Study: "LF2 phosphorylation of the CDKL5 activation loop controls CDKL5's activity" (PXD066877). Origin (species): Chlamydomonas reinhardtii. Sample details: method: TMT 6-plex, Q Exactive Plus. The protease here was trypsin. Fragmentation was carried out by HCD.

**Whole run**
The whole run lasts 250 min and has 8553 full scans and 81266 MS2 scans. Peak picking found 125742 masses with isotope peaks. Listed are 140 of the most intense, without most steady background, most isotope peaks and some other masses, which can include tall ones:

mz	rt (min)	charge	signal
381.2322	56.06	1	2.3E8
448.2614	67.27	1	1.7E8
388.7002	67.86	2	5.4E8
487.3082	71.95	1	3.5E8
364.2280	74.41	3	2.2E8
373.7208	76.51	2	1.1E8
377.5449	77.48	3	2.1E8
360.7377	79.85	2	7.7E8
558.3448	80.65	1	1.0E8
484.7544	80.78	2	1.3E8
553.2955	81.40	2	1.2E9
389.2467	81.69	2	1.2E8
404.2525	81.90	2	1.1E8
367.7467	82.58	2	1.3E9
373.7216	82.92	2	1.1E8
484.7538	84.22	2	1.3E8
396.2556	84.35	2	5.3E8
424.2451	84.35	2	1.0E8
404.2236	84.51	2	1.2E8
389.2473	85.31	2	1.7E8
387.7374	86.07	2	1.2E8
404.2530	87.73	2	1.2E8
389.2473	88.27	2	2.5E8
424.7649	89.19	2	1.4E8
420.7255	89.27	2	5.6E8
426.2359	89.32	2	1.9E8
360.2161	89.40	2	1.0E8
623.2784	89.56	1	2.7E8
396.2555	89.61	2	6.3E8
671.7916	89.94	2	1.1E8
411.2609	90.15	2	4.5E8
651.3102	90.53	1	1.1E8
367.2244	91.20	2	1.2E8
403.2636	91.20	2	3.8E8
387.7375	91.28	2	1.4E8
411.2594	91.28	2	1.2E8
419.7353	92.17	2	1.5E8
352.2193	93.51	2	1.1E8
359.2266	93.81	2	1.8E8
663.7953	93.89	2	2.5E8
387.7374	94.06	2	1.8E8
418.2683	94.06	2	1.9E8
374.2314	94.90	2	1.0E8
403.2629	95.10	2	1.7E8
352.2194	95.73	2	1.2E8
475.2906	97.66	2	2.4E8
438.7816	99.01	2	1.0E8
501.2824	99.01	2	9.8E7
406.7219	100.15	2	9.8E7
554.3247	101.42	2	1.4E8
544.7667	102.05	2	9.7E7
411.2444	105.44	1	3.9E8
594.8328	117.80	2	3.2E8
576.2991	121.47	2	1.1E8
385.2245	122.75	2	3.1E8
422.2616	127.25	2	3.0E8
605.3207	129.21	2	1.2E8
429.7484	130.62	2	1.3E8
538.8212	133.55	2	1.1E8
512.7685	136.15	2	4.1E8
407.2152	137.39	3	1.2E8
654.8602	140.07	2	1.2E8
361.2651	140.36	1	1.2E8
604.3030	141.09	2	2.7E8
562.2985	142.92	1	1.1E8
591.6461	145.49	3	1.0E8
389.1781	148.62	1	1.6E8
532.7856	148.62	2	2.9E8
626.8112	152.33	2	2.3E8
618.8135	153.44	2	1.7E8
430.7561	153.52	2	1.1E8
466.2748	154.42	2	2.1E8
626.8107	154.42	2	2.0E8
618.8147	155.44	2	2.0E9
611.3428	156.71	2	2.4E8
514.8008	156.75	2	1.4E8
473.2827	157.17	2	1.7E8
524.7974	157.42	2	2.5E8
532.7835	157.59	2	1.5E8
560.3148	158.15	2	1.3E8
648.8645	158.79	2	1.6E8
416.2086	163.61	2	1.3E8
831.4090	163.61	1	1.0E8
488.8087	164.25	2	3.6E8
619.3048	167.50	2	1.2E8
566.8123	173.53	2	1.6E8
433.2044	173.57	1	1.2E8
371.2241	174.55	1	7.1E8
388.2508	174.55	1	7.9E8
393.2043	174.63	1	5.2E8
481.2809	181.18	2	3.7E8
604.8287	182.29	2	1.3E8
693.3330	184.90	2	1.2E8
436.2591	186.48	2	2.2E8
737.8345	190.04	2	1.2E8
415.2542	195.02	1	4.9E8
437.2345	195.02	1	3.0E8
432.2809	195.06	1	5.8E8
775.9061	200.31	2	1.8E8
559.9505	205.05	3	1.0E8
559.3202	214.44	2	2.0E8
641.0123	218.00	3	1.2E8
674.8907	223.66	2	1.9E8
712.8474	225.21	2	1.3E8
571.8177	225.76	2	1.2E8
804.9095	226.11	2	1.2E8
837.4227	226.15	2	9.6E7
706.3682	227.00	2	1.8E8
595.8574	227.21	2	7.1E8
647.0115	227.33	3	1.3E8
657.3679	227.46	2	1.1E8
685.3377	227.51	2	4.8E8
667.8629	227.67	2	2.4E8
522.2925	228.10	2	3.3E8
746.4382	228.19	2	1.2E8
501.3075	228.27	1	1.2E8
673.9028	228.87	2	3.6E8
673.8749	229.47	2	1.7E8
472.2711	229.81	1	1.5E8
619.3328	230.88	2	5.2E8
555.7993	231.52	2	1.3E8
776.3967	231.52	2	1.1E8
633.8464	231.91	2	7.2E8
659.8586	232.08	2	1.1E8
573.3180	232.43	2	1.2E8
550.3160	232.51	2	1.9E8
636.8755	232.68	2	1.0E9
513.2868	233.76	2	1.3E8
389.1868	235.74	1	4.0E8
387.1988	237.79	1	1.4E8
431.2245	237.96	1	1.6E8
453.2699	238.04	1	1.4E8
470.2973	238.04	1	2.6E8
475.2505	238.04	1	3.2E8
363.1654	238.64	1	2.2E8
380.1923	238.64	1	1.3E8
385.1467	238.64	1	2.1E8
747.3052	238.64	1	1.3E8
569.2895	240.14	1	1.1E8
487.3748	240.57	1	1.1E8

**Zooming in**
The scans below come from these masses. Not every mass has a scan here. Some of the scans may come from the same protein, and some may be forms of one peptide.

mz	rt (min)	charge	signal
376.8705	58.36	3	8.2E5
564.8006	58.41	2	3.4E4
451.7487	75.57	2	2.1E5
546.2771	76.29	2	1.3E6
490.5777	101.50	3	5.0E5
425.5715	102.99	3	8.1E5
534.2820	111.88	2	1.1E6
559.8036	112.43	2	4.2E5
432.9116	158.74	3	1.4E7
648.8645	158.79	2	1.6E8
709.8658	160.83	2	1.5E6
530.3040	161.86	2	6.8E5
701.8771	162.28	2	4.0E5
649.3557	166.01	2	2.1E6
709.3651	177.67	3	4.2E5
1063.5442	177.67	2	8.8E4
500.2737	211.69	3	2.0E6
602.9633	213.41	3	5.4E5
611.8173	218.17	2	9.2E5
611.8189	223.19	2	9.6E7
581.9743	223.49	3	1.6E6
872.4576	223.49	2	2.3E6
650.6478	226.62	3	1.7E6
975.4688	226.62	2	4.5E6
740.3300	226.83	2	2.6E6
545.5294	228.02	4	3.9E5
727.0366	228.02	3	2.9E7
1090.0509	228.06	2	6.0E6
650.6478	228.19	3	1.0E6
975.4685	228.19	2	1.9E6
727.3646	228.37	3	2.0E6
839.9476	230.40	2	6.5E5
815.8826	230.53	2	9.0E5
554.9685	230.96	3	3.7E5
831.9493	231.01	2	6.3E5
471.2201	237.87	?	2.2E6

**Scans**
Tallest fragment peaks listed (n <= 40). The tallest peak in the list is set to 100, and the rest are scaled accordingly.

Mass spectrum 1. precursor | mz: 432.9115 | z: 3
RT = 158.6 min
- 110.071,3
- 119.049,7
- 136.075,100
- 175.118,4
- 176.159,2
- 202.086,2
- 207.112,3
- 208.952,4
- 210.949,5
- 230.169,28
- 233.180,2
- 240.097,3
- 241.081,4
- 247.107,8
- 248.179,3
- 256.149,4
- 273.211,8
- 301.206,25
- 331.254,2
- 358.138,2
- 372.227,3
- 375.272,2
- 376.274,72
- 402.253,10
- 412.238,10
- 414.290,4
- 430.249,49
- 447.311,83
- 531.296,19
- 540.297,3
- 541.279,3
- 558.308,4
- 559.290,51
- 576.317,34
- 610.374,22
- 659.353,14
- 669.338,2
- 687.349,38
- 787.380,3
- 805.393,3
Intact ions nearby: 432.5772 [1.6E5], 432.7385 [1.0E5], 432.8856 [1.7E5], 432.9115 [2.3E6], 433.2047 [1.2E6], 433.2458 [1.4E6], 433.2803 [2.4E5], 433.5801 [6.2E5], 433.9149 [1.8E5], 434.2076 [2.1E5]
Ranking:
  (tmt)-AEEQYAK(tmt) | near certain, 99%
Peak labels: 136.075 Y immonium; 447.311 y2; 376.274 y1; 559.290 b3; 430.249 b2; 687.349 b4; 230.169 cleaved tag; 301.206 b1; 610.374 y3; 531.296 a3; 659.353 a4; 402.253 a2; 412.238 b2-H2O; 273.211 a1; 541.279 b3-H2O; 669.338 b4-H2O

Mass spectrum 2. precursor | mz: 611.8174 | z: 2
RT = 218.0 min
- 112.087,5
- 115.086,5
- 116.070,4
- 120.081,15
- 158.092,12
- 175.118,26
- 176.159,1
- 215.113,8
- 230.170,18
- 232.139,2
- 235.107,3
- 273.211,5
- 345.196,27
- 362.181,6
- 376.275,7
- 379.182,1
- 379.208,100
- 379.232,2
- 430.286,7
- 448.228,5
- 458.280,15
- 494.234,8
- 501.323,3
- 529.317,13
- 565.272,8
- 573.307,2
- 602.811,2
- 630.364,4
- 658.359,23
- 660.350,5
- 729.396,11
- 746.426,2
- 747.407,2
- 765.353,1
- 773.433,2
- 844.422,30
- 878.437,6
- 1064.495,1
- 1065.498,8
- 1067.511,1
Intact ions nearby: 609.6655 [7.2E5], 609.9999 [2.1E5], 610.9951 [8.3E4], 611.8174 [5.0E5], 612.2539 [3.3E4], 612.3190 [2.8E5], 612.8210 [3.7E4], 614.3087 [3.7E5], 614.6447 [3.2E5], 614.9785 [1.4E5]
Ranking:
  (tmt)-DIAEADFGR | near certain, 99%
Peak labels: 379.208 y3; 844.422 b6; 345.196 b1; 175.118 y1; 658.359 b4; 230.170 cleaved tag; 458.280 b2; 120.081 F immonium; 529.317 b3; 158.092 y1-NH3; 729.396 b5; 565.272 y5; 215.113 y2-NH3; 494.234 y4; 430.286 a2; 878.437 y8; 362.181 y3-NH3; 112.087 R-NH3 immonium; 630.364 a4; 501.323 a3; 602.811 parent-H2O++; 232.139 y2; 765.353 y7

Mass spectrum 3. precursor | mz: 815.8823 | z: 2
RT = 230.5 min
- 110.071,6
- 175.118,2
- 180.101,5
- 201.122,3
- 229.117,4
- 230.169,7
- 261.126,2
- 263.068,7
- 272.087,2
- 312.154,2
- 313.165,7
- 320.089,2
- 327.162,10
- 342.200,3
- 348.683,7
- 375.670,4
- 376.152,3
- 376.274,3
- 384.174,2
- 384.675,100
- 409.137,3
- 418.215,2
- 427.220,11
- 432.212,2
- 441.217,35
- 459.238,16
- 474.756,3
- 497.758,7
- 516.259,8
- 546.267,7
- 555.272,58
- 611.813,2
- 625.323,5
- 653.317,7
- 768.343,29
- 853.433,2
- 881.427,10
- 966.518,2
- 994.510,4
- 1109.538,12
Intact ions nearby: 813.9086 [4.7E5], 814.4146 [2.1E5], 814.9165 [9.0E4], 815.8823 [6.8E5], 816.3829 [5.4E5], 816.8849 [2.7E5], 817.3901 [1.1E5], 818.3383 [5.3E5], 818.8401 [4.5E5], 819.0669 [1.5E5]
Ranking:
  (tmt)-GGDGHDLLDLM(ox)DGA | near certain, 99%
Peak labels: 555.272 b9++; 441.217 b7++; 768.343 b6; 459.238 b3; 1109.538 b9; 881.427 b7; 516.259 b4; 653.317 b5; 497.758 b8++; 546.267 b9-H2O++; 263.068 int. M(ox)D; 230.169 cleaved tag; 110.071 H immonium; 625.323 a5; 229.117 int. DL; 994.510 b8; 376.152 int. DLM(ox); 201.122 int. DL-CO; 342.200 int. DLL; 409.137 y4; 853.433 a7; 432.212 b7-H2O++; 320.089 int. M(ox)DG; 261.126 int. LM(ox); 966.518 a8; 611.813 b10++

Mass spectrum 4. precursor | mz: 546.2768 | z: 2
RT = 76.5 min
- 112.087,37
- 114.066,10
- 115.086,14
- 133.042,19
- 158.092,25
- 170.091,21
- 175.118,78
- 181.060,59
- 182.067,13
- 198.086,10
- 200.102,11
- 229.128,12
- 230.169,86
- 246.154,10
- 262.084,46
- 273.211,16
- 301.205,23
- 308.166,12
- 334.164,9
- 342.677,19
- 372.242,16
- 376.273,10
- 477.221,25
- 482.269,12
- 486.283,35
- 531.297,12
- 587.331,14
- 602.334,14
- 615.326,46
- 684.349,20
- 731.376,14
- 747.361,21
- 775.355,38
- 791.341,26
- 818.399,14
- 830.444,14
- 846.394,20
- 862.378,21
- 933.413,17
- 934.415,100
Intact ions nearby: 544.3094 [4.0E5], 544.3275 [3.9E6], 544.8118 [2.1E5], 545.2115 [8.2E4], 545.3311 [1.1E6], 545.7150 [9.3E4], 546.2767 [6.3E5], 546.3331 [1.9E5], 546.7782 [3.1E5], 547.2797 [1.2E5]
Ranking:
  (tmt)-AANEC(cam)AAR | near certain, 99%
Peak labels: 230.169 cleaved tag; 175.118 y1; 615.326 b4; 775.355 b5; 112.087 R-NH3 immonium; 486.283 b3; 791.341 y7; 477.221 y4; 158.092 y1-NH3; 301.205 b1; 747.361 a5; 846.394 b6; 133.042 C(cam) immonium; 273.211 a1; 372.242 b2; 587.331 a4; 818.399 a6; 229.128 y2-NH3; 246.154 y2

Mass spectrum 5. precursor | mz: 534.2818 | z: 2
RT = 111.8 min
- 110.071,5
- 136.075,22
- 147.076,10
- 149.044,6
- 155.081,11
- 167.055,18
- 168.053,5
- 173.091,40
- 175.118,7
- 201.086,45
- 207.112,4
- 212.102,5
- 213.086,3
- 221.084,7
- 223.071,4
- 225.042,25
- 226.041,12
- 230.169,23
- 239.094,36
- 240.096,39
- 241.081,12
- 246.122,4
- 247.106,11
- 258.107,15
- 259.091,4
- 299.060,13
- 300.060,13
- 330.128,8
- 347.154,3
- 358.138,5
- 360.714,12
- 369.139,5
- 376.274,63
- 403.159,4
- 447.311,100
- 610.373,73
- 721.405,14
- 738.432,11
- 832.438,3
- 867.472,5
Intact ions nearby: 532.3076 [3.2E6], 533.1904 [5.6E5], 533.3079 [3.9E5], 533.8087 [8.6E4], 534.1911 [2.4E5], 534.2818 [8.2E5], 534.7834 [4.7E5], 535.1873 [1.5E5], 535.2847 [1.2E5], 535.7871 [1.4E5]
Against scan 1, the neutral mass is about 229.16 Da lighter. Recurring here: scan 1's y1, y2 and y3. Moved by the same mass: that scan's b2 to 201.086, b3 to 330.128.
Ranking:
  AEEQYAK(tmt) | near certain, 99%
Peak labels: 447.311 y2; 610.373 y3; 376.274 y1; 201.086 b2; 173.091 a2; 240.096 int. EQ-H2O; 230.169 cleaved tag; 136.075 Y immonium; 258.107 int. EQ; 721.405 y4-NH3; 241.081 int. EE-H2O; 738.432 y4; 330.128 b3; 867.472 y5; 259.091 int. EE

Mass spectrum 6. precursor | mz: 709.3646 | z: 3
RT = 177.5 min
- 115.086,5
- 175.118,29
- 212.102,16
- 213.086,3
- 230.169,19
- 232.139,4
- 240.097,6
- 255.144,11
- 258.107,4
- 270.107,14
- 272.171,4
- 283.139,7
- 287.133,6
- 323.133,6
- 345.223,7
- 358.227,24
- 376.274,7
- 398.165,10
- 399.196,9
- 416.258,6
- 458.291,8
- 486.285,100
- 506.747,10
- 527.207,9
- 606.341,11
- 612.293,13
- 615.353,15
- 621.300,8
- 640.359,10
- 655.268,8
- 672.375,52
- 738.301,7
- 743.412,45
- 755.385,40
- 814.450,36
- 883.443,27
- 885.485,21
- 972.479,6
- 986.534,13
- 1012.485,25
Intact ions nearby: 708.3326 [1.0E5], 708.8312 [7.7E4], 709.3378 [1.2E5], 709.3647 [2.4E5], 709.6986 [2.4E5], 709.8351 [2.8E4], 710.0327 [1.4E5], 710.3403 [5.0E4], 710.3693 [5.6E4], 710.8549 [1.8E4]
Ranking:
  (tmt)-QQPGDQEQTAAAGGAAAAVR | near certain, 99%
Peak labels: 486.285 b2; 672.375 y8; 743.412 y9; 755.385 b5; 814.450 y10; 175.118 y1; 883.443 b6; 1012.485 b7; 358.227 b1; 885.485 y11; 230.169 cleaved tag; 615.353 y7; 270.107 int. PGD; 986.534 y12; 398.165 int. QPGD; 640.359 b4; 527.207 int. PGDQE; 655.268 int. PGDQEQ; 458.291 a2; 283.139 int. QPG; 345.223 y3; 416.258 y4; 240.097 int. QE-H2O; 258.107 int. QE

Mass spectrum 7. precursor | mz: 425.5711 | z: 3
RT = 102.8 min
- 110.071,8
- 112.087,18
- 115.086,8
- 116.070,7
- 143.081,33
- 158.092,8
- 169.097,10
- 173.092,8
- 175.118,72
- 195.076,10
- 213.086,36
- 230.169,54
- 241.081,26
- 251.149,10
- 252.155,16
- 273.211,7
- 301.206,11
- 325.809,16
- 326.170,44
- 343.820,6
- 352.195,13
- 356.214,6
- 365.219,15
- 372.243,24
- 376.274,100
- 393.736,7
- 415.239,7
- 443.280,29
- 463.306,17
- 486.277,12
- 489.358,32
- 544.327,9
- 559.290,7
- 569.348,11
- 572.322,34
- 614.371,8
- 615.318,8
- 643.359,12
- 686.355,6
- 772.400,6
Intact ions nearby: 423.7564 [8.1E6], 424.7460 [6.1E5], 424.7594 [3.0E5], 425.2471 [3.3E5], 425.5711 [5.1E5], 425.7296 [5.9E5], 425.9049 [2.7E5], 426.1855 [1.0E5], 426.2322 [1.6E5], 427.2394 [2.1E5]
Ranking:
  (tmt)-AAAEAEATRR | near certain, 99%
Peak labels: 175.118 y1; 230.169 cleaved tag; 572.322 b4; 443.280 b3; 372.243 b2; 112.087 R-NH3 immonium; 252.155 y4++; 352.195 y6++; 486.277 y4-NH3; 643.359 b5; 301.206 b1; 544.327 a4; 158.092 y1-NH3; 615.318 y5-NH3; 273.211 a1; 415.239 y3-NH3; 686.355 y6-NH3; 772.400 b6

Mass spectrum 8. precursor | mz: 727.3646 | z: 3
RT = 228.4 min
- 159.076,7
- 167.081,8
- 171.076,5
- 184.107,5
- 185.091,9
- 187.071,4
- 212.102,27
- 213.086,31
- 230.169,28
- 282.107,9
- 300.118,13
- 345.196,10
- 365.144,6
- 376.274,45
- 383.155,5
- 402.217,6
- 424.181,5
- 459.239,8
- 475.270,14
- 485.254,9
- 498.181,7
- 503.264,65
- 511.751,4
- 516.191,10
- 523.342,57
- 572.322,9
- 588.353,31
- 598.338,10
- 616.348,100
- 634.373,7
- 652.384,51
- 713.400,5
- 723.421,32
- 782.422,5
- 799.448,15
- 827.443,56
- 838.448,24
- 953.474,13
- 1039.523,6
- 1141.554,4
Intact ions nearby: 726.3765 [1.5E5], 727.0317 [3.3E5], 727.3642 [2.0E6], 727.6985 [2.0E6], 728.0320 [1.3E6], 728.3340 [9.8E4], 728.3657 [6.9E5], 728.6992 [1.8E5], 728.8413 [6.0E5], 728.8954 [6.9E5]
Ranking:
  (tmt)-DGTLPNPDSTDN(deam)AEFK(tmt) | near certain, 99%
Peak labels: 616.348 b4; 503.264 b3; 523.342 y2; 827.443 b6; 652.384 y3; 376.274 y1; 723.421 y4; 588.353 a4; 213.086 int. PD; 230.169 cleaved tag; 212.102 int. PN; 838.448 y5; 799.448 a6; 475.270 a3; 300.118 int. PDS; 953.474 y6; 345.196 b1; 516.191 int. PDSTD; 598.338 b4-H2O; 282.107 int. PDS-H2O; 185.091 int. PD-CO; 485.254 b3-H2O; 159.076 int. GT; 634.373 y3-H2O; 402.217 b2; 1039.523 b8; 713.400 b5; 424.181 int. PNPD; 184.107 int. PN-CO; 1141.554 y8; 187.071 int. N(deam)A

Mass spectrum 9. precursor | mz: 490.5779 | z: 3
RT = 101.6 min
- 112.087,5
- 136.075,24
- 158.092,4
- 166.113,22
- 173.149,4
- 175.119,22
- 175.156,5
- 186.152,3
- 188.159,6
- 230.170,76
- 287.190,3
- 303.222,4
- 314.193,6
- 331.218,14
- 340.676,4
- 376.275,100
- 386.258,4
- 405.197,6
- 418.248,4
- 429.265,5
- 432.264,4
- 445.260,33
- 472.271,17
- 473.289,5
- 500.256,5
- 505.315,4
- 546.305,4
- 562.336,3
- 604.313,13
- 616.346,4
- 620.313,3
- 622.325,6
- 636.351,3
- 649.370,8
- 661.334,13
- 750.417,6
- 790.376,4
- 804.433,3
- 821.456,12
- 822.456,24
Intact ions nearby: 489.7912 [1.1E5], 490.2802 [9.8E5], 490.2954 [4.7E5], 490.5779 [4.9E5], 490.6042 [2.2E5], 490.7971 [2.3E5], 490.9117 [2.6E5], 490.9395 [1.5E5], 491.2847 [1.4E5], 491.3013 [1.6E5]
Ranking:
  (tmt)-TTNDEYADRR | near certain, 99%
Peak labels: 230.170 cleaved tag; 136.075 Y immonium; 175.119 y1; 166.113 y2++; 331.218 b1; 661.334 b4; 314.193 y2-NH3; 405.197 y6++; 112.087 R-NH3 immonium; 500.256 y4-NH3; 303.222 a1; 340.676 y5++; 546.305 b3; 432.264 b2; 158.092 y1-NH3; 790.376 b5

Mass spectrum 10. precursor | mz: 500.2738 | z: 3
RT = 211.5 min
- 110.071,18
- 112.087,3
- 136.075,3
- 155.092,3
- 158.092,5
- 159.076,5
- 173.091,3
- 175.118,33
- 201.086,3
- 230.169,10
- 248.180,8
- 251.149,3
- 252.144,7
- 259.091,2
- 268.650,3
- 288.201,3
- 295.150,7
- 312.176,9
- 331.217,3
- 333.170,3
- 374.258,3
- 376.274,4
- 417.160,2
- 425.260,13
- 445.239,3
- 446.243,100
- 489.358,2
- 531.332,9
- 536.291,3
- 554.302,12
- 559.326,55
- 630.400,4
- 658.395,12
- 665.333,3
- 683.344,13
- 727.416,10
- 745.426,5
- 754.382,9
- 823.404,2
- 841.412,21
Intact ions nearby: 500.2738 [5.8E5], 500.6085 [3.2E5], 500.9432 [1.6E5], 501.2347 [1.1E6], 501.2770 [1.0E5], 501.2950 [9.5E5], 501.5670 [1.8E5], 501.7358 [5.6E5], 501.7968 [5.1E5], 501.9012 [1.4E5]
Ranking:
  (tmt)-TDLVSAEELHR | near certain, 99%
Peak labels: 446.243 b2; 559.326 b3; 175.118 y1; 841.412 y7; 110.071 H immonium; 425.260 y3; 683.344 y5; 658.395 b4; 554.302 y4; 727.416 b5-H2O; 230.169 cleaved tag; 754.382 y6; 531.332 a3; 312.176 y2; 295.150 y2-NH3; 158.092 y1-NH3; 159.076 int. SA; 745.426 b5; 630.400 a4; 331.217 b1; 201.086 int. AE; 665.333 y5-H2O; 251.149 int. LH; 333.170 y5-H2O++; 173.091 int. AE-CO; 112.087 R-NH3 immonium; 536.291 y4-H2O; 268.650 y4-H2O++; 259.091 int. EE; 823.404 y7-H2O; 417.160 int. SAEE

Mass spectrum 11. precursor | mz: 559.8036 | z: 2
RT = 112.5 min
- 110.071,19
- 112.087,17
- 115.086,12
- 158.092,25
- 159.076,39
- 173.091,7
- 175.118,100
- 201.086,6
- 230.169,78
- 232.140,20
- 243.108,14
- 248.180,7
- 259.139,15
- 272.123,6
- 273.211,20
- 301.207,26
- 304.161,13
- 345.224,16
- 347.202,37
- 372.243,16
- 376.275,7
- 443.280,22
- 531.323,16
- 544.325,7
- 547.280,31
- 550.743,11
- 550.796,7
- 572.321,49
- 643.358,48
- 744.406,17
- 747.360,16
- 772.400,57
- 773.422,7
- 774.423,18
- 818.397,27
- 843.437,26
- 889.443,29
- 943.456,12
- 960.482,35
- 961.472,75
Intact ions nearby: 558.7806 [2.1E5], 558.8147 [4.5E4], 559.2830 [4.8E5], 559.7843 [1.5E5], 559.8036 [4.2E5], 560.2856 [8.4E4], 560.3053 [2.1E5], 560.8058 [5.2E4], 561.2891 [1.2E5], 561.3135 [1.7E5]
Relative to scan 7, the neutral mass is about 156.10 Da lighter. Recurring here: that scan's b1, b2, b3, b4, b5, b6 and y1.
Ranking:
  (tmt)-AAAEAEATR | near certain, 98%
Peak labels: 175.118 y1; 230.169 cleaved tag; 772.400 b6; 572.321 b4; 643.358 b5; 347.202 y3; 547.280 y5; 818.397 y8; 843.437 b7; 301.207 b1; 158.092 y1-NH3; 443.280 b3; 273.211 a1; 112.087 R-NH3 immonium; 744.406 a6; 372.243 b2; 747.360 y7; 259.139 y2-NH3; 173.091 int. AT; 550.796 parent-H2O++; 544.325 a4; 272.123 int. AAE; 201.086 int. AE

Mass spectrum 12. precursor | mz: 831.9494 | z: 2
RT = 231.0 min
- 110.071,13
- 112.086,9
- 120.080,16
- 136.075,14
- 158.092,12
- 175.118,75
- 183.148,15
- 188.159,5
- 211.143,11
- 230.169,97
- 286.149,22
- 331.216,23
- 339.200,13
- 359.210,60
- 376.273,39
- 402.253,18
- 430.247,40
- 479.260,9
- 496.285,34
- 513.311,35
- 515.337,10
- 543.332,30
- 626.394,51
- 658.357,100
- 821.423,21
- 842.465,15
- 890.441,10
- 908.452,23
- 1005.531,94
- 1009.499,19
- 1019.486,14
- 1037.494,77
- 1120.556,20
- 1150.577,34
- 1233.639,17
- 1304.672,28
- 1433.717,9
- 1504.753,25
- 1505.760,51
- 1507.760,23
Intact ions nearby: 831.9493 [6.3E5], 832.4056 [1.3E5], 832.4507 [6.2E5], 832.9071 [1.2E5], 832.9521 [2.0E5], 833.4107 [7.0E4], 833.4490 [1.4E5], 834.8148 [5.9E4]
Ranking:
  (tmt)-EALDYSELPIQR | near certain, 99%
Peak labels: 658.357 b4; 230.169 cleaved tag; 1005.531 y8; 1037.494 b7; 175.118 y1; 359.210 b1; 626.394 y5; 430.247 b2; 513.311 y4; 1150.577 b8; 496.285 y4-NH3; 543.332 b3; 1304.672 y11; 908.452 b6; 331.216 a1; 286.149 y2-NH3; 821.423 b5; 1120.556 y9; 1009.499 a7; 402.253 a2; 1233.639 y10; 842.465 y7; 183.148 int. LP-CO; 136.075 Y immonium; 1019.486 b7-H2O; 339.200 int. PIQ; 158.092 y1-NH3; 211.143 int. LP; 890.441 b6-H2O; 515.337 a3; 112.086 R-NH3 immonium

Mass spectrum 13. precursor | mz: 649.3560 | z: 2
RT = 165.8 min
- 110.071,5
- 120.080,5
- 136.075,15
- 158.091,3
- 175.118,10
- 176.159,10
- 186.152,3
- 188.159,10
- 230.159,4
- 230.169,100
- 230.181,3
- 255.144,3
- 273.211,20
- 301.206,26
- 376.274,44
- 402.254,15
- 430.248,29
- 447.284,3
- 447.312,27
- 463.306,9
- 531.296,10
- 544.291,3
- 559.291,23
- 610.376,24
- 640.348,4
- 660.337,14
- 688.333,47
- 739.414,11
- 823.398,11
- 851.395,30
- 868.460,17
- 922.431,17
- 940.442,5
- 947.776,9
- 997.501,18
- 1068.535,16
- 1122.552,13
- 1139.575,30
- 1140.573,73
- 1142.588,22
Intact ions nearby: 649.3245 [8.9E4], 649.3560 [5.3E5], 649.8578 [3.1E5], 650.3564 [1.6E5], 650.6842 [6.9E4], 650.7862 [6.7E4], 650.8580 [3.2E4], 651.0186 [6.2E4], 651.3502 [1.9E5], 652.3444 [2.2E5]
Relative to scan 1, this peptide measures about 0.98 Da heavier. Recurring here: scan 1's b1, b2, b3, y1, y2 and y3. Shifted by that mass: scan 1's b4 to 688.333.
Ranking:
  (tmt)-AEEQ(deam)YAK(tmt) | near certain, 99%
Peak labels: 230.169 cleaved tag; 688.333 b4; 376.274 y1; 851.395 b5; 430.248 b2; 447.312 y2; 301.206 b1; 610.376 y3; 559.291 b3; 273.211 a1; 997.501 y6; 922.431 b6; 868.460 y5; 136.075 Y immonium; 402.254 a2; 660.337 a4; 739.414 y4; 823.398 a5; 531.296 a3; 640.348 parent-H2O++

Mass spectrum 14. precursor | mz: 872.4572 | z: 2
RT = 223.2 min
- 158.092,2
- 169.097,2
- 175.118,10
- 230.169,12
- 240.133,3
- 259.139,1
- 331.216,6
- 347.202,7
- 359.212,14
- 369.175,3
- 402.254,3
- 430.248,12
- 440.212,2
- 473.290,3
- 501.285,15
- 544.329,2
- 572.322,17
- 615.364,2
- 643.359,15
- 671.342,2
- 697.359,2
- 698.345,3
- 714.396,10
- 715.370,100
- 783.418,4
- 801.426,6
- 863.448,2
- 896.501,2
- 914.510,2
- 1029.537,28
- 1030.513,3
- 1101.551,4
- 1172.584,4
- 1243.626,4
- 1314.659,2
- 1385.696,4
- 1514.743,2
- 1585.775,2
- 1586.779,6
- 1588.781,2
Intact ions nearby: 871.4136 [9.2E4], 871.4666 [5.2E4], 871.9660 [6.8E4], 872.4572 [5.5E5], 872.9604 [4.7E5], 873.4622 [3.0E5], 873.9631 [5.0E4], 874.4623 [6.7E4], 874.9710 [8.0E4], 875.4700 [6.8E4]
Ranking:
  (tmt)-EAAAAASLDPAAEATR | near certain, 99%
Peak labels: 715.370 y7; 1029.537 b9; 572.322 b4; 501.285 b3; 643.359 b5; 359.212 b1; 230.169 cleaved tag; 430.248 b2; 714.396 b6; 175.118 y1; 347.202 y3; 331.216 a1; 801.426 b7; 1385.696 y15; 1243.626 y13; 1172.584 y12; 1101.551 y11; 783.418 b7-H2O; 369.175 int. PAAE; 698.345 y7-NH3; 473.290 a3; 402.254 a2; 1030.513 y10; 240.133 int. PAA; 896.501 b8-H2O; 169.097 int. PA; 1314.659 y14; 863.448 parent-H2O++; 544.329 a4; 914.510 b8; 440.212 int. PAAEA; 697.359 y7-H2O; 615.364 a5; 158.092 y1-NH3; 259.139 y2-NH3

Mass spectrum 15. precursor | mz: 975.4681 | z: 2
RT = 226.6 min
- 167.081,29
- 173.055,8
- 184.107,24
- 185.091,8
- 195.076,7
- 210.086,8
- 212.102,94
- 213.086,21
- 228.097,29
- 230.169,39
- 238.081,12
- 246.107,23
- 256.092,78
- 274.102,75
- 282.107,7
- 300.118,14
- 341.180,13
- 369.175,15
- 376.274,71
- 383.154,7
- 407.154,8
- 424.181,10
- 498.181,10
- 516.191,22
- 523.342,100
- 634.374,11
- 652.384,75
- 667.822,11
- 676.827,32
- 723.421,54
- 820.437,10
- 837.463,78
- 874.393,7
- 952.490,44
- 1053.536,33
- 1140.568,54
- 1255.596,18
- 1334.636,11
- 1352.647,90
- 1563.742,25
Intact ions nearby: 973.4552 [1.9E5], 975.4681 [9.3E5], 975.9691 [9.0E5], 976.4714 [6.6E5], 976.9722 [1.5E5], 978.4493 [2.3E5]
Compared with scan 8, this peptide measures about 230.15 Da lighter. Recurring here: that scan's y1, y2, y3 and y4.
Ranking:
  DGTLPNPDSTDNAEFK(tmt) | near certain, 99%
Peak labels: 523.342 y2; 212.102 int. PN; 1352.647 y10; 837.463 y5; 256.092 b3-H2O; 274.102 b3; 652.384 y3; 376.274 y1; 1140.568 y8; 723.421 y4; 952.490 y6; 230.169 cleaved tag; 1053.536 y7; 676.827 y10++; 1563.742 y12; 184.107 int. PN-CO; 246.107 a3; 516.191 int. PDSTD; 213.086 int. PD; 1255.596 y9; 369.175 b4-H2O; 300.118 int. PDS; 667.822 y10-H2O++; 634.374 y3-H2O; 1334.636 y10-H2O; 424.181 int. PNPD; 820.437 y5-NH3; 173.055 b2; 185.091 int. PD-CO; 282.107 int. PDS-H2O

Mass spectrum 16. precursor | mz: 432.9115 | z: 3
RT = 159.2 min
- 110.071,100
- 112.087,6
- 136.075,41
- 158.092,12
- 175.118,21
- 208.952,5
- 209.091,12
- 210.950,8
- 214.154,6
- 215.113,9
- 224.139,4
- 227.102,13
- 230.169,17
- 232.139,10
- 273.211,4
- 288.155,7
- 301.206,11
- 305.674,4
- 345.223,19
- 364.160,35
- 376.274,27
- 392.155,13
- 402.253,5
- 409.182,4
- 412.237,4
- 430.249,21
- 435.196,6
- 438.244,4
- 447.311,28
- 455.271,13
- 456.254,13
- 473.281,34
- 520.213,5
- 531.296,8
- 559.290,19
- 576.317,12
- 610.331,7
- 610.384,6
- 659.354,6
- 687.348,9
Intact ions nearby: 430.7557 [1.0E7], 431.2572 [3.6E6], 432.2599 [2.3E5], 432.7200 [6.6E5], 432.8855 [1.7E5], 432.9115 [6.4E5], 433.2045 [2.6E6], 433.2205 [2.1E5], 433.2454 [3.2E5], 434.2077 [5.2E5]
Same precursor as scan 1. Shared peaks include that scan's b1, b2, b3, b4, y1 and y2.
Ranking:
  (tmt)-AEEQYAK(tmt) | near certain, 98%
Peak labels: 136.075 Y immonium; 447.311 y2; 376.274 y1; 430.249 b2; 559.290 b3; 230.169 cleaved tag; 301.206 b1; 687.348 b4; 531.296 a3; 659.354 a4; 402.253 a2; 412.237 b2-H2O; 273.211 a1

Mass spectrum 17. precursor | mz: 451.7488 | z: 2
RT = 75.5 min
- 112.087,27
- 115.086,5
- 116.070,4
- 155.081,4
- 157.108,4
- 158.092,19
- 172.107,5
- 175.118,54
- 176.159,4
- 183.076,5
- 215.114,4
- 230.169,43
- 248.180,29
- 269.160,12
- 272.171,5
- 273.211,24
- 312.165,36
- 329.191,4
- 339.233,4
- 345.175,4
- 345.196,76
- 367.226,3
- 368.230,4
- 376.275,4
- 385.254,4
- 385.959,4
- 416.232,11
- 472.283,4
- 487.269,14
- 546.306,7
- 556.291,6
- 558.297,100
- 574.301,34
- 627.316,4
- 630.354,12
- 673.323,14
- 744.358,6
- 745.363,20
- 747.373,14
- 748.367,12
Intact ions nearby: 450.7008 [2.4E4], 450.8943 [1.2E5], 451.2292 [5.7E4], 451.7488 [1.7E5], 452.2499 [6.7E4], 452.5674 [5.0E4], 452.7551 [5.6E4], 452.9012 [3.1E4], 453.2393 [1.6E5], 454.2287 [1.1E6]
Ranking:
  (tmt)-DAGTPGR | long shot, 35%
  (tmt)-DAASPGR | long shot, 25%
The fragments do not clearly separate these candidates.
Peak labels (best match): 558.297 y6; 345.196 b1; 175.118 y1; 230.169 cleaved tag; 312.165 y3-NH3; 574.301 b4; 112.087 R-NH3 immonium; 158.092 y1-NH3; 416.232 b2; 546.306 a4; 556.291 b4-H2O; 329.191 y3; 155.081 int. PG; 157.108 y1-H2O; 215.114 y2-NH3

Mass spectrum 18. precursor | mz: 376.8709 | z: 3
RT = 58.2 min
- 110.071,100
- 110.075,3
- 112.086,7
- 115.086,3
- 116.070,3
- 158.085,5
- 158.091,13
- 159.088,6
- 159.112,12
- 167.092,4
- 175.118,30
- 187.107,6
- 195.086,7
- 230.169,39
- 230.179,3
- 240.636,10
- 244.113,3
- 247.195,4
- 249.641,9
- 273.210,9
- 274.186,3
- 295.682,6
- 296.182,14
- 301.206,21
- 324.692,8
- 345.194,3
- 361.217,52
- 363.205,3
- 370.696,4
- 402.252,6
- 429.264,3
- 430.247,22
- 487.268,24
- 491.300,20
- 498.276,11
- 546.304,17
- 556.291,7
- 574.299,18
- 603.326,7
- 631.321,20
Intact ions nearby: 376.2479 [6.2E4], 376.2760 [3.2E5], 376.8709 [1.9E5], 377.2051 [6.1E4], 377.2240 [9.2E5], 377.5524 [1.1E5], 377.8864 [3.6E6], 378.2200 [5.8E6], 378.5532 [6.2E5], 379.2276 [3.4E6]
Ranking:
  (tmt)-AEGSGHSVR | near certain, 99%
Peak labels: 110.071 H immonium; 361.217 y3; 230.169 cleaved tag; 175.118 y1; 487.268 b3; 430.247 b2; 301.206 b1; 631.321 b5; 574.299 b4; 546.304 a4; 158.091 y1-NH3; 159.112 int. SV-CO; 498.276 y4; 240.636 y4-H2O++; 249.641 y4++; 273.210 a1; 195.086 int. GH; 603.326 a5; 556.291 b4-H2O; 112.086 R-NH3 immonium; 402.252 a2; 187.107 int. SV; 167.092 int. GH-CO; 274.186 y2

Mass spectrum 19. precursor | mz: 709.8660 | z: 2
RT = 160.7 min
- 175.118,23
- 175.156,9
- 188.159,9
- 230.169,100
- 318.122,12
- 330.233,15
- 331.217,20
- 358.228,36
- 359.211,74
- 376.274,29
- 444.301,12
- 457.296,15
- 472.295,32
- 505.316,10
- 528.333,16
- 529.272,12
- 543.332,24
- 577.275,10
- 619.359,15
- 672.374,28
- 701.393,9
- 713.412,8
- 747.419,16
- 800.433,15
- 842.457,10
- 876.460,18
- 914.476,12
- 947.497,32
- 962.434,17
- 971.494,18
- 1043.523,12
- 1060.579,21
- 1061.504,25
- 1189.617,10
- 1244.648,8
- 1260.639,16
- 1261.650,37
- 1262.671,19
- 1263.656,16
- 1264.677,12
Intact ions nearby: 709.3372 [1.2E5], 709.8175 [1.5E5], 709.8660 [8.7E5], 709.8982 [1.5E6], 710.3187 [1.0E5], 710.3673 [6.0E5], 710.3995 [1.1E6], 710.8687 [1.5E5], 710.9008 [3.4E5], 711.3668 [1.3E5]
Ranking:
  (tmt)-QVAANEEIC(cam)R | near certain, 99%
Peak labels: 230.169 cleaved tag; 358.228 b1; 1061.504 y9; 175.118 y1; 971.494 b7; 962.434 y8; 528.333 b3; 457.296 b2; 330.233 a1; 318.122 y2-NH3; 842.457 b6; 577.275 y4; 713.412 b5
Apparently also in the isolation window: (tmt)-EIAEQNEK(tmt), 2+, precursor 709.90. Ions: 376.274 y1; 472.295 b2; 505.316 y2; 543.332 b3; 619.359 y3; 672.374 b4; 747.419 y4; 800.433 b5; 876.460 y5; 914.476 b6; 947.497 y6; 1043.523 b7; 1060.579 y7

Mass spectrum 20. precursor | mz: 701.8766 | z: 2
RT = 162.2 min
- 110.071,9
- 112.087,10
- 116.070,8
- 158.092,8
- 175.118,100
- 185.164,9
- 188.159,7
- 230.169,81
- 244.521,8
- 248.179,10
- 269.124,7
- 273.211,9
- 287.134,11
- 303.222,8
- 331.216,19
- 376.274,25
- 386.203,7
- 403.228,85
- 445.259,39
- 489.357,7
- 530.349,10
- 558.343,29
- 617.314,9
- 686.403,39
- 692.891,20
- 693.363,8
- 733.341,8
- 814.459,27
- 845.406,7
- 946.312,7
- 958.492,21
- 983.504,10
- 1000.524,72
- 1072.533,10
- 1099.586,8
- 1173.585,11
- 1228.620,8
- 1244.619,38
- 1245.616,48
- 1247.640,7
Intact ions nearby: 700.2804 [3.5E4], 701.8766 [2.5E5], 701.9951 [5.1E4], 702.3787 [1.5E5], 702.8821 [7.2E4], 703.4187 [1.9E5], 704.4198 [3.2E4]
Ranking:
  (tmt)-TNLQQADVER | near certain, 99%
Peak labels: 175.118 y1; 403.228 y3; 230.169 cleaved tag; 1000.524 b7; 686.403 b4; 445.259 b2; 558.343 b3; 814.459 b5; 958.492 y8; 331.216 b1; 287.134 y2-NH3; 530.349 a3; 1072.533 y9; 112.087 R-NH3 immonium; 983.504 b7-NH3; 693.363 parent-NH3++; 158.092 y1-NH3; 1099.586 b8; 303.222 a1; 386.203 y3-NH3; 845.406 y7

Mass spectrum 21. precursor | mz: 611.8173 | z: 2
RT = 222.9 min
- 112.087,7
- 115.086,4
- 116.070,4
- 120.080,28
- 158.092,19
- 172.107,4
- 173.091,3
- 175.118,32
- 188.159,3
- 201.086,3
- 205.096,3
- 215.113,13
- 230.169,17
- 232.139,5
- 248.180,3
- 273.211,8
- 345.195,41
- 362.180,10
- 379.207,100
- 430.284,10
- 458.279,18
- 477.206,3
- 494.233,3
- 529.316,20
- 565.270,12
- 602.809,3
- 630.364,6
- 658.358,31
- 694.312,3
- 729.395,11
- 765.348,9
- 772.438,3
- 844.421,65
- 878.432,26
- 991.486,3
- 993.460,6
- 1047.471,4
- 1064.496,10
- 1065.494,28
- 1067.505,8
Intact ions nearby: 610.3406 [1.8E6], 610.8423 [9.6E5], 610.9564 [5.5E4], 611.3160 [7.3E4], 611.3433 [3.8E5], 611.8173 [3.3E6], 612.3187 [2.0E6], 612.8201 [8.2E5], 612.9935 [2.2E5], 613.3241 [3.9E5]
Same precursor as scan 2, but 5 min later. Recurring here: scan 2's b6, y1, y2, y3, y4, y5, y7 and y8.
Ranking:
  (tmt)-DIAEADFGR | near certain, 99%
Peak labels: 379.207 y3; 844.421 b6; 345.195 b1; 175.118 y1; 658.358 b4; 120.080 F immonium; 878.432 y8; 529.316 b3; 158.092 y1-NH3; 458.279 b2; 230.169 cleaved tag; 215.113 y2-NH3; 565.270 y5; 729.395 b5; 430.284 a2; 362.180 y3-NH3; 765.348 y7; 112.087 R-NH3 immonium; 630.364 a4; 232.139 y2; 205.096 int. FG; 477.206 y4-NH3; 602.809 parent-H2O++; 201.086 int. AE; 694.312 y6; 991.486 b7; 494.233 y4; 173.091 int. AE-CO

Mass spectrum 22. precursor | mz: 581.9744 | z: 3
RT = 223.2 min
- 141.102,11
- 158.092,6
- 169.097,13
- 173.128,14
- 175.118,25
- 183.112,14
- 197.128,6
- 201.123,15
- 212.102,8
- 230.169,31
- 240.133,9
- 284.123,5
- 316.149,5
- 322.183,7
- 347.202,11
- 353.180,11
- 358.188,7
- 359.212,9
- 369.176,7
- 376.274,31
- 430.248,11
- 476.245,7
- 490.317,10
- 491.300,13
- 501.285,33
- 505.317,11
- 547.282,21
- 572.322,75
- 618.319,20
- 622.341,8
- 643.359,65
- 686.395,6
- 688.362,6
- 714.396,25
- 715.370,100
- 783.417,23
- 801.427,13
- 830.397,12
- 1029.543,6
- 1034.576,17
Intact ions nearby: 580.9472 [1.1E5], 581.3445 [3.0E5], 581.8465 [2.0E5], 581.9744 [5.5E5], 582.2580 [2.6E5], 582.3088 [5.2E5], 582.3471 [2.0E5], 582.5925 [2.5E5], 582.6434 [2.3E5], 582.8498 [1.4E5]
Same neutral mass as scan 14, at another charge and at about the same time. Shared peaks include that scan's b4, b5, b6, b7, b9, y1, y3 and y7.
Ranking:
  (tmt)-EAAAAASLDPAAEATR | near certain, 99%
Peak labels: 715.370 y7; 572.322 b4; 643.359 b5; 501.285 b3; 230.169 cleaved tag; 714.396 b6; 175.118 y1; 783.417 b7-H2O; 547.282 y5; 618.319 y6; 201.123 int. SL; 173.128 int. SL-CO; 183.112 int. SL-H2O; 801.427 b7; 169.097 int. PA; 830.397 y8; 430.248 b2; 141.102 int. PA-CO; 347.202 y3; 359.212 b1; 240.133 int. PAA; 358.188 y7++; 369.176 int. PAAE; 476.245 y4; 158.092 y1-NH3; 1029.543 b9; 316.149 int. SLD; 284.123 int. DPA

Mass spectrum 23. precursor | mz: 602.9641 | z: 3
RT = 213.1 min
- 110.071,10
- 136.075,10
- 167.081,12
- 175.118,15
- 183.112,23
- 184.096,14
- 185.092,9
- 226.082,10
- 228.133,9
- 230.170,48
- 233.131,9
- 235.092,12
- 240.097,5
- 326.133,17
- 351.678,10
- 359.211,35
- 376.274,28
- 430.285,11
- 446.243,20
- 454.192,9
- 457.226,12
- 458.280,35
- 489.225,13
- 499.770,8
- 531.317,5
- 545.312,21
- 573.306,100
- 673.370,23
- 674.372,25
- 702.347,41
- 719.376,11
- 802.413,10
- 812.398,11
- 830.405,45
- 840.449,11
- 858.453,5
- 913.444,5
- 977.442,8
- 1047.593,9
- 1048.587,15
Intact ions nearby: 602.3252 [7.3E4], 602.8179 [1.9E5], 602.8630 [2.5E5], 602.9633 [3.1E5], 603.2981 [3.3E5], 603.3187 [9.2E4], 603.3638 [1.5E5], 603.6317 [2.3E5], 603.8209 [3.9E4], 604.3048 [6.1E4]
Ranking: no peptide assigned

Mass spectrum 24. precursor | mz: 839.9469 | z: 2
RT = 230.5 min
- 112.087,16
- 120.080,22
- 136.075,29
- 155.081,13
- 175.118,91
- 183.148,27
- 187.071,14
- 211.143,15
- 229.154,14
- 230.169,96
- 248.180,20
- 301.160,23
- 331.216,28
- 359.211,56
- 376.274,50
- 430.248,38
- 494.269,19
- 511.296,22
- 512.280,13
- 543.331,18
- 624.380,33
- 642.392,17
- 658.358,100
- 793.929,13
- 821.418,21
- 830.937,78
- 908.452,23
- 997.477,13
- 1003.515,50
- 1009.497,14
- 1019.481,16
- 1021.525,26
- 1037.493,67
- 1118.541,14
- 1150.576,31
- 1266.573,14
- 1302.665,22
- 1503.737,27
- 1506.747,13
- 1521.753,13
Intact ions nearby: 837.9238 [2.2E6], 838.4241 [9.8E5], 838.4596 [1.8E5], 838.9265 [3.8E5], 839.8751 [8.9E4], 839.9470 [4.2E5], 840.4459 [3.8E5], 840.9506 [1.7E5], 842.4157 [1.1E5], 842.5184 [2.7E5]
Against scan 12, this peptide measures about 16.00 Da heavier. The peaks in common include that scan's b2, b3, b4, b5, b6, b7, b8 and y1. Shifted by that mass: scan 12's y5 to 642.392, y8 to 1021.525.
Ranking:
  (tmt)-EALDYSELP(ox)IQR | likely, 70%
Peak labels: 658.358 b4; 230.169 cleaved tag; 175.118 y1; 830.937 parent-H2O++; 1037.493 b7; 359.211 b1; 1003.515 y8-H2O; 430.248 b2; 1150.576 b8; 136.075 Y immonium; 331.216 a1; 1021.525 y8; 908.452 b6; 1302.665 y11-H2O; 511.296 y4-H2O; 821.418 b5; 543.331 b3; 642.392 y5; 1019.481 b7-H2O; 112.087 R-NH3 immonium; 1009.497 a7; 1118.541 y9-H2O; 512.280 y4-NH3

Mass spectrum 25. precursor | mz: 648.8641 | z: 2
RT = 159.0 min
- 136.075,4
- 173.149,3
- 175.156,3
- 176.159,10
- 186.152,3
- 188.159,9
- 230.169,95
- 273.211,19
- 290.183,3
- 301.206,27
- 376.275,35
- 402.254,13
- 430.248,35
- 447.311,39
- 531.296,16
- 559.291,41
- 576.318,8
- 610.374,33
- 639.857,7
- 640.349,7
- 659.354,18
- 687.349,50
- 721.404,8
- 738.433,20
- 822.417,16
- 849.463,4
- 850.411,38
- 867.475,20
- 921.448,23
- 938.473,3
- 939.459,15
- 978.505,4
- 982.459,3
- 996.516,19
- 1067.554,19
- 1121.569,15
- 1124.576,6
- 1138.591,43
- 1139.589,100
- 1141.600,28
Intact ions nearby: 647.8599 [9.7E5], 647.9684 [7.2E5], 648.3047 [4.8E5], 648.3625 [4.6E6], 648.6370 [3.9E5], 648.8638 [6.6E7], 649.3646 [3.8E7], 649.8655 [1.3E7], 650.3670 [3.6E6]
The same neutral mass as scan 1, in a different charge state and at about the same time. Recurring here: that scan's b1, b2, b3, b4, y1, y2 and y3.
Ranking:
  (tmt)-AEEQYAK(tmt) | near certain, 99%
Peak labels: 230.169 cleaved tag; 687.349 b4; 559.291 b3; 447.311 y2; 850.411 b5; 430.248 b2; 376.275 y1; 610.374 y3; 301.206 b1; 921.448 b6; 867.475 y5; 738.433 y4; 273.211 a1; 996.516 y6; 659.354 a4; 822.417 a5; 531.296 a3; 402.254 a2; 721.404 y4-NH3; 640.349 parent-NH3++; 639.857 parent-H2O++; 849.463 y5-H2O; 978.505 y6-H2O; 136.075 Y immonium

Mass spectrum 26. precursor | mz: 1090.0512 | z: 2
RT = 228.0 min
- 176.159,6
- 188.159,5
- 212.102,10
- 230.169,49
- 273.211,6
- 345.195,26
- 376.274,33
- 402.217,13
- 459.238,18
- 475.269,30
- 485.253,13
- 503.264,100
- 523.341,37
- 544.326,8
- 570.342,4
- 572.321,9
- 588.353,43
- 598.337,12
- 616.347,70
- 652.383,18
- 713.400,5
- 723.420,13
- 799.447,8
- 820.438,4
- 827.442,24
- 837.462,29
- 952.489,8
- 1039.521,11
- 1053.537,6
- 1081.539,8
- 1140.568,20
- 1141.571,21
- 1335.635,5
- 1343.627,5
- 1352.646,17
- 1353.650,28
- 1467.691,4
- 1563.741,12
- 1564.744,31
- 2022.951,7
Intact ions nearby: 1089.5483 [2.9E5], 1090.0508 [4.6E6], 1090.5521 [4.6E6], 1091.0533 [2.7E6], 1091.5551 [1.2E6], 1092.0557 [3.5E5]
Compared with scan 15, the neutral mass is about 229.17 Da heavier. The peaks in common include scan 15's y3, y4, y5, y6, y7, y8, y10 and y12. Shifted by that mass: scan 15's b2 to 402.217, b3 to 503.264.
Ranking:
  (tmt)-DGTLPNPDSTDNAEFK(tmt) | near certain, 99%
Peak labels: 503.264 b3; 616.347 b4; 230.169 cleaved tag; 588.353 a4; 523.341 y2; 376.274 y1; 475.269 a3; 837.462 y5; 1353.650 y10 13C; 345.195 b1; 827.442 b6; 1141.571 y8 13C; 1140.568 y8; 652.383 y3; 1352.646 y10; 723.420 y4; 402.217 b2; 485.253 b3-H2O; 1563.741 y12; 598.337 b4-H2O; 1039.521 b8; 212.102 int. PN; 799.447 a6; 1081.539 parent-NH3++; 952.489 y6; 1053.537 y7; 713.400 b5; 820.438 y5-NH3

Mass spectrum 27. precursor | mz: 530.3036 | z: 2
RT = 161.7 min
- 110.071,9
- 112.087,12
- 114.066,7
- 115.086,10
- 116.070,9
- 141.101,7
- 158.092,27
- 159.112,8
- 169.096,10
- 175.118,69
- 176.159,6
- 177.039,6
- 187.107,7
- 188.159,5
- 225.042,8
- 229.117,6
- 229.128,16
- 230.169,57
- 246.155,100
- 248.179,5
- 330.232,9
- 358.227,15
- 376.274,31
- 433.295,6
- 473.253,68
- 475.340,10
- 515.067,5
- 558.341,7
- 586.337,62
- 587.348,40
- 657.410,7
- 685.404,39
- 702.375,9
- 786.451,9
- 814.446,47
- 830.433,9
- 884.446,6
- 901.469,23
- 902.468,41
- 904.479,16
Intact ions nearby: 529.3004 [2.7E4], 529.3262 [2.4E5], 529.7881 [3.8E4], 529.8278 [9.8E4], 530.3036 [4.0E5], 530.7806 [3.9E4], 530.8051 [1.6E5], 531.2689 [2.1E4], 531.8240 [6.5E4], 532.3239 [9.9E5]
Ranking:
  (tmt)-QDLVEAR | near certain, 98%
Peak labels: 246.155 y2; 175.118 y1; 473.253 b2; 586.337 b3; 230.169 cleaved tag; 814.446 b5; 587.348 y5; 685.404 b4; 158.092 y1-NH3; 229.128 y2-NH3; 358.227 b1; 112.087 R-NH3 immonium; 786.451 a5; 330.232 a1; 702.375 y6; 558.341 a3; 657.410 a4; 229.117 int. DL

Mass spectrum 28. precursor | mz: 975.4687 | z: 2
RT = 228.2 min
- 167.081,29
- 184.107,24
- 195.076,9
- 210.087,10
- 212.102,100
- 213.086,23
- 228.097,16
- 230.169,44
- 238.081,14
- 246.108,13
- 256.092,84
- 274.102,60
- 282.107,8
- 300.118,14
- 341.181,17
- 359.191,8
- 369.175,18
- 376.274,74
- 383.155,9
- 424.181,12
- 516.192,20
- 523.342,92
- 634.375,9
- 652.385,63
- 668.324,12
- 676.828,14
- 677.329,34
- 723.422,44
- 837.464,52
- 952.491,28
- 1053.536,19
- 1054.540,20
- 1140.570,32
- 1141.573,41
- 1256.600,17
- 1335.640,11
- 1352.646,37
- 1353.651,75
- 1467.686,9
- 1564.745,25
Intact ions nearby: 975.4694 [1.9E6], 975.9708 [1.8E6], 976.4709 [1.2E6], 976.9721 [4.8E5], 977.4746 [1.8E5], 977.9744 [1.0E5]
The same precursor as scan 15, but 2 min later. The peaks in common include that scan's y3, y4, y5, y6, y7, y8, y10 and y10++.
Ranking:
  DGTLPNPDSTDNAEFK(tmt) | near certain, 99%
Peak labels: 212.102 int. PN; 523.342 y2; 256.092 b3-H2O; 376.274 y1; 652.385 y3; 274.102 b3; 837.464 y5; 723.422 y4; 230.169 cleaved tag; 1141.573 y8 13C; 1352.646 y10; 677.329 b7-H2O; 1140.570 y8; 952.491 y6; 184.107 int. PN-CO; 213.086 int. PD; 1054.540 y7 13C; 516.192 int. PDSTD; 1053.536 y7; 369.175 b4-H2O; 676.828 y10++; 300.118 int. PDS; 246.108 a3; 424.181 int. PNPD; 634.375 y3-H2O; 282.107 int. PDS-H2O

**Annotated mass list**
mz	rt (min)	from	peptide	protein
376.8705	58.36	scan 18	(tmt)-AEGSGHSVR	Armadillo repeat-containing protein 6 (A0A2K3DKS4)
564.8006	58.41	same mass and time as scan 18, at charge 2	(tmt)-AEGSGHSVR	Armadillo repeat-containing protein 6 (A0A2K3DKS4)
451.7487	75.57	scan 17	(tmt)-DAGTPGR (only a guess)	-
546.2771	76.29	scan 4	(tmt)-AANEC(cam)AAR	Uncharacterized protein (A0A2K3DLM1)
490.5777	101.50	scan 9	(tmt)-TTNDEYADRR	Protein OSCP1 (A0A2K3CR17)
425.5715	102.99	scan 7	(tmt)-AAAEAEATRR	Uncharacterized protein (A0A2K3DLM1)
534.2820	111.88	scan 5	AEEQYAK(tmt)	Adenosylhomocysteinase (A8IXE0)
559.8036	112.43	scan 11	(tmt)-AAAEAEATR	Uncharacterized protein (A0A2K3DLM1)
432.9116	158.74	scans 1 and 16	(tmt)-AEEQYAK(tmt)	Adenosylhomocysteinase (A8IXE0)
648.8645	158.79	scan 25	(tmt)-AEEQYAK(tmt)	Adenosylhomocysteinase (A8IXE0)
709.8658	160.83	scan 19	(tmt)-QVAANEEIC(cam)R	Armadillo repeat-containing protein 6 (A0A2K3DKS4)
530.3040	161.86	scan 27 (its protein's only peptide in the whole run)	(tmt)-QDLVEAR	Prefoldin subunit 6 (A8IJG5) (rests on one peptide)
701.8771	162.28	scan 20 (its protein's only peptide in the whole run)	(tmt)-TNLQQADVER	Uncharacterized protein (A0A2K3D465) (rests on one peptide)
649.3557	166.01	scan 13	(tmt)-AEEQ(deam)YAK(tmt)	Adenosylhomocysteinase (A8IXE0)
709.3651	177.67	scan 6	(tmt)-QQPGDQEQTAAAGGAAAAVR	Uncharacterized protein (A0A2K3DLM1)
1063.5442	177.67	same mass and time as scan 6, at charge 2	(tmt)-QQPGDQEQTAAAGGAAAAVR	Uncharacterized protein (A0A2K3DLM1)
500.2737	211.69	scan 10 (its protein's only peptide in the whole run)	(tmt)-TDLVSAEELHR	CobW C-terminal domain-containing protein (A0A2K3DSM1) (rests on one peptide)
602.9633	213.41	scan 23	no label	-
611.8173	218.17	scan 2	(tmt)-DIAEADFGR	Adenosylhomocysteinase (A8IXE0)
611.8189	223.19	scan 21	(tmt)-DIAEADFGR	Adenosylhomocysteinase (A8IXE0)
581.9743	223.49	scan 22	(tmt)-EAAAAASLDPAAEATR	Uncharacterized protein (A0A2K3DLM1)
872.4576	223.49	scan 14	(tmt)-EAAAAASLDPAAEATR	Uncharacterized protein (A0A2K3DLM1)
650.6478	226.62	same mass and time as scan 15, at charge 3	DGTLPNPDSTDNAEFK(tmt)	Adenosylhomocysteinase (A8IXE0)
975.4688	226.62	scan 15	DGTLPNPDSTDNAEFK(tmt)	Adenosylhomocysteinase (A8IXE0)
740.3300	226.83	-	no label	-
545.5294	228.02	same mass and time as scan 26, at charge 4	(tmt)-DGTLPNPDSTDNAEFK(tmt)	Adenosylhomocysteinase (A8IXE0)
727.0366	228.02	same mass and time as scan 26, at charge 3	(tmt)-DGTLPNPDSTDNAEFK(tmt)	Adenosylhomocysteinase (A8IXE0)
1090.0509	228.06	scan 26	(tmt)-DGTLPNPDSTDNAEFK(tmt)	Adenosylhomocysteinase (A8IXE0)
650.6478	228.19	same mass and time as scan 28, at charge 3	DGTLPNPDSTDNAEFK(tmt)	Adenosylhomocysteinase (A8IXE0)
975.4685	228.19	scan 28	DGTLPNPDSTDNAEFK(tmt)	Adenosylhomocysteinase (A8IXE0)
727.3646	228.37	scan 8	(tmt)-DGTLPNPDSTDN(deam)AEFK(tmt)	Adenosylhomocysteinase (A8IXE0)
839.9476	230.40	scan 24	(tmt)-EALDYSELP(ox)IQR (uncertain)	Uncharacterized protein (A0A2K3DXH3), if the peptide is right
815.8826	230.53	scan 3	(tmt)-GGDGHDLLDLM(ox)DGA	Protein OSCP1 (A0A2K3CR17)
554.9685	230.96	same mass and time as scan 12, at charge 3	(tmt)-EALDYSELPIQR	Uncharacterized protein (A0A2K3DXH3)
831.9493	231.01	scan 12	(tmt)-EALDYSELPIQR	Uncharacterized protein (A0A2K3DXH3)
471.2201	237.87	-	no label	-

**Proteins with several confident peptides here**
- Scans 1, 2, 5, 8, 13, 15, 16, 21, 25, 26 and 28: 3 peptides of Adenosylhomocysteinase (CHLRE_03g204250v5, A8IXE0). These scans cover residues 17-25 and 152-174 of its 483 residues.
- Scans 3 and 9: 2 peptides of Protein OSCP1 (CHLRE_17g732100v5, A0A2K3CR17). These scans cover residues 266-275 and 352-365 of its 365 residues.
- Scans 4, 6, 7, 11, 14 and 22: 5 peptides of Uncharacterized protein (CHLRE_07g354850v5, A0A2K3DLM1). These scans cover residues 233-240, 657-676, 1128-1137 and 1321-1336 of its 1405 residues.
- Scans 18 and 19: 2 peptides of Armadillo repeat-containing protein 6 (CHLRE_07g343850v5, A0A2K3DKS4). These scans cover residues 205-213 and 322-331 of its 502 residues.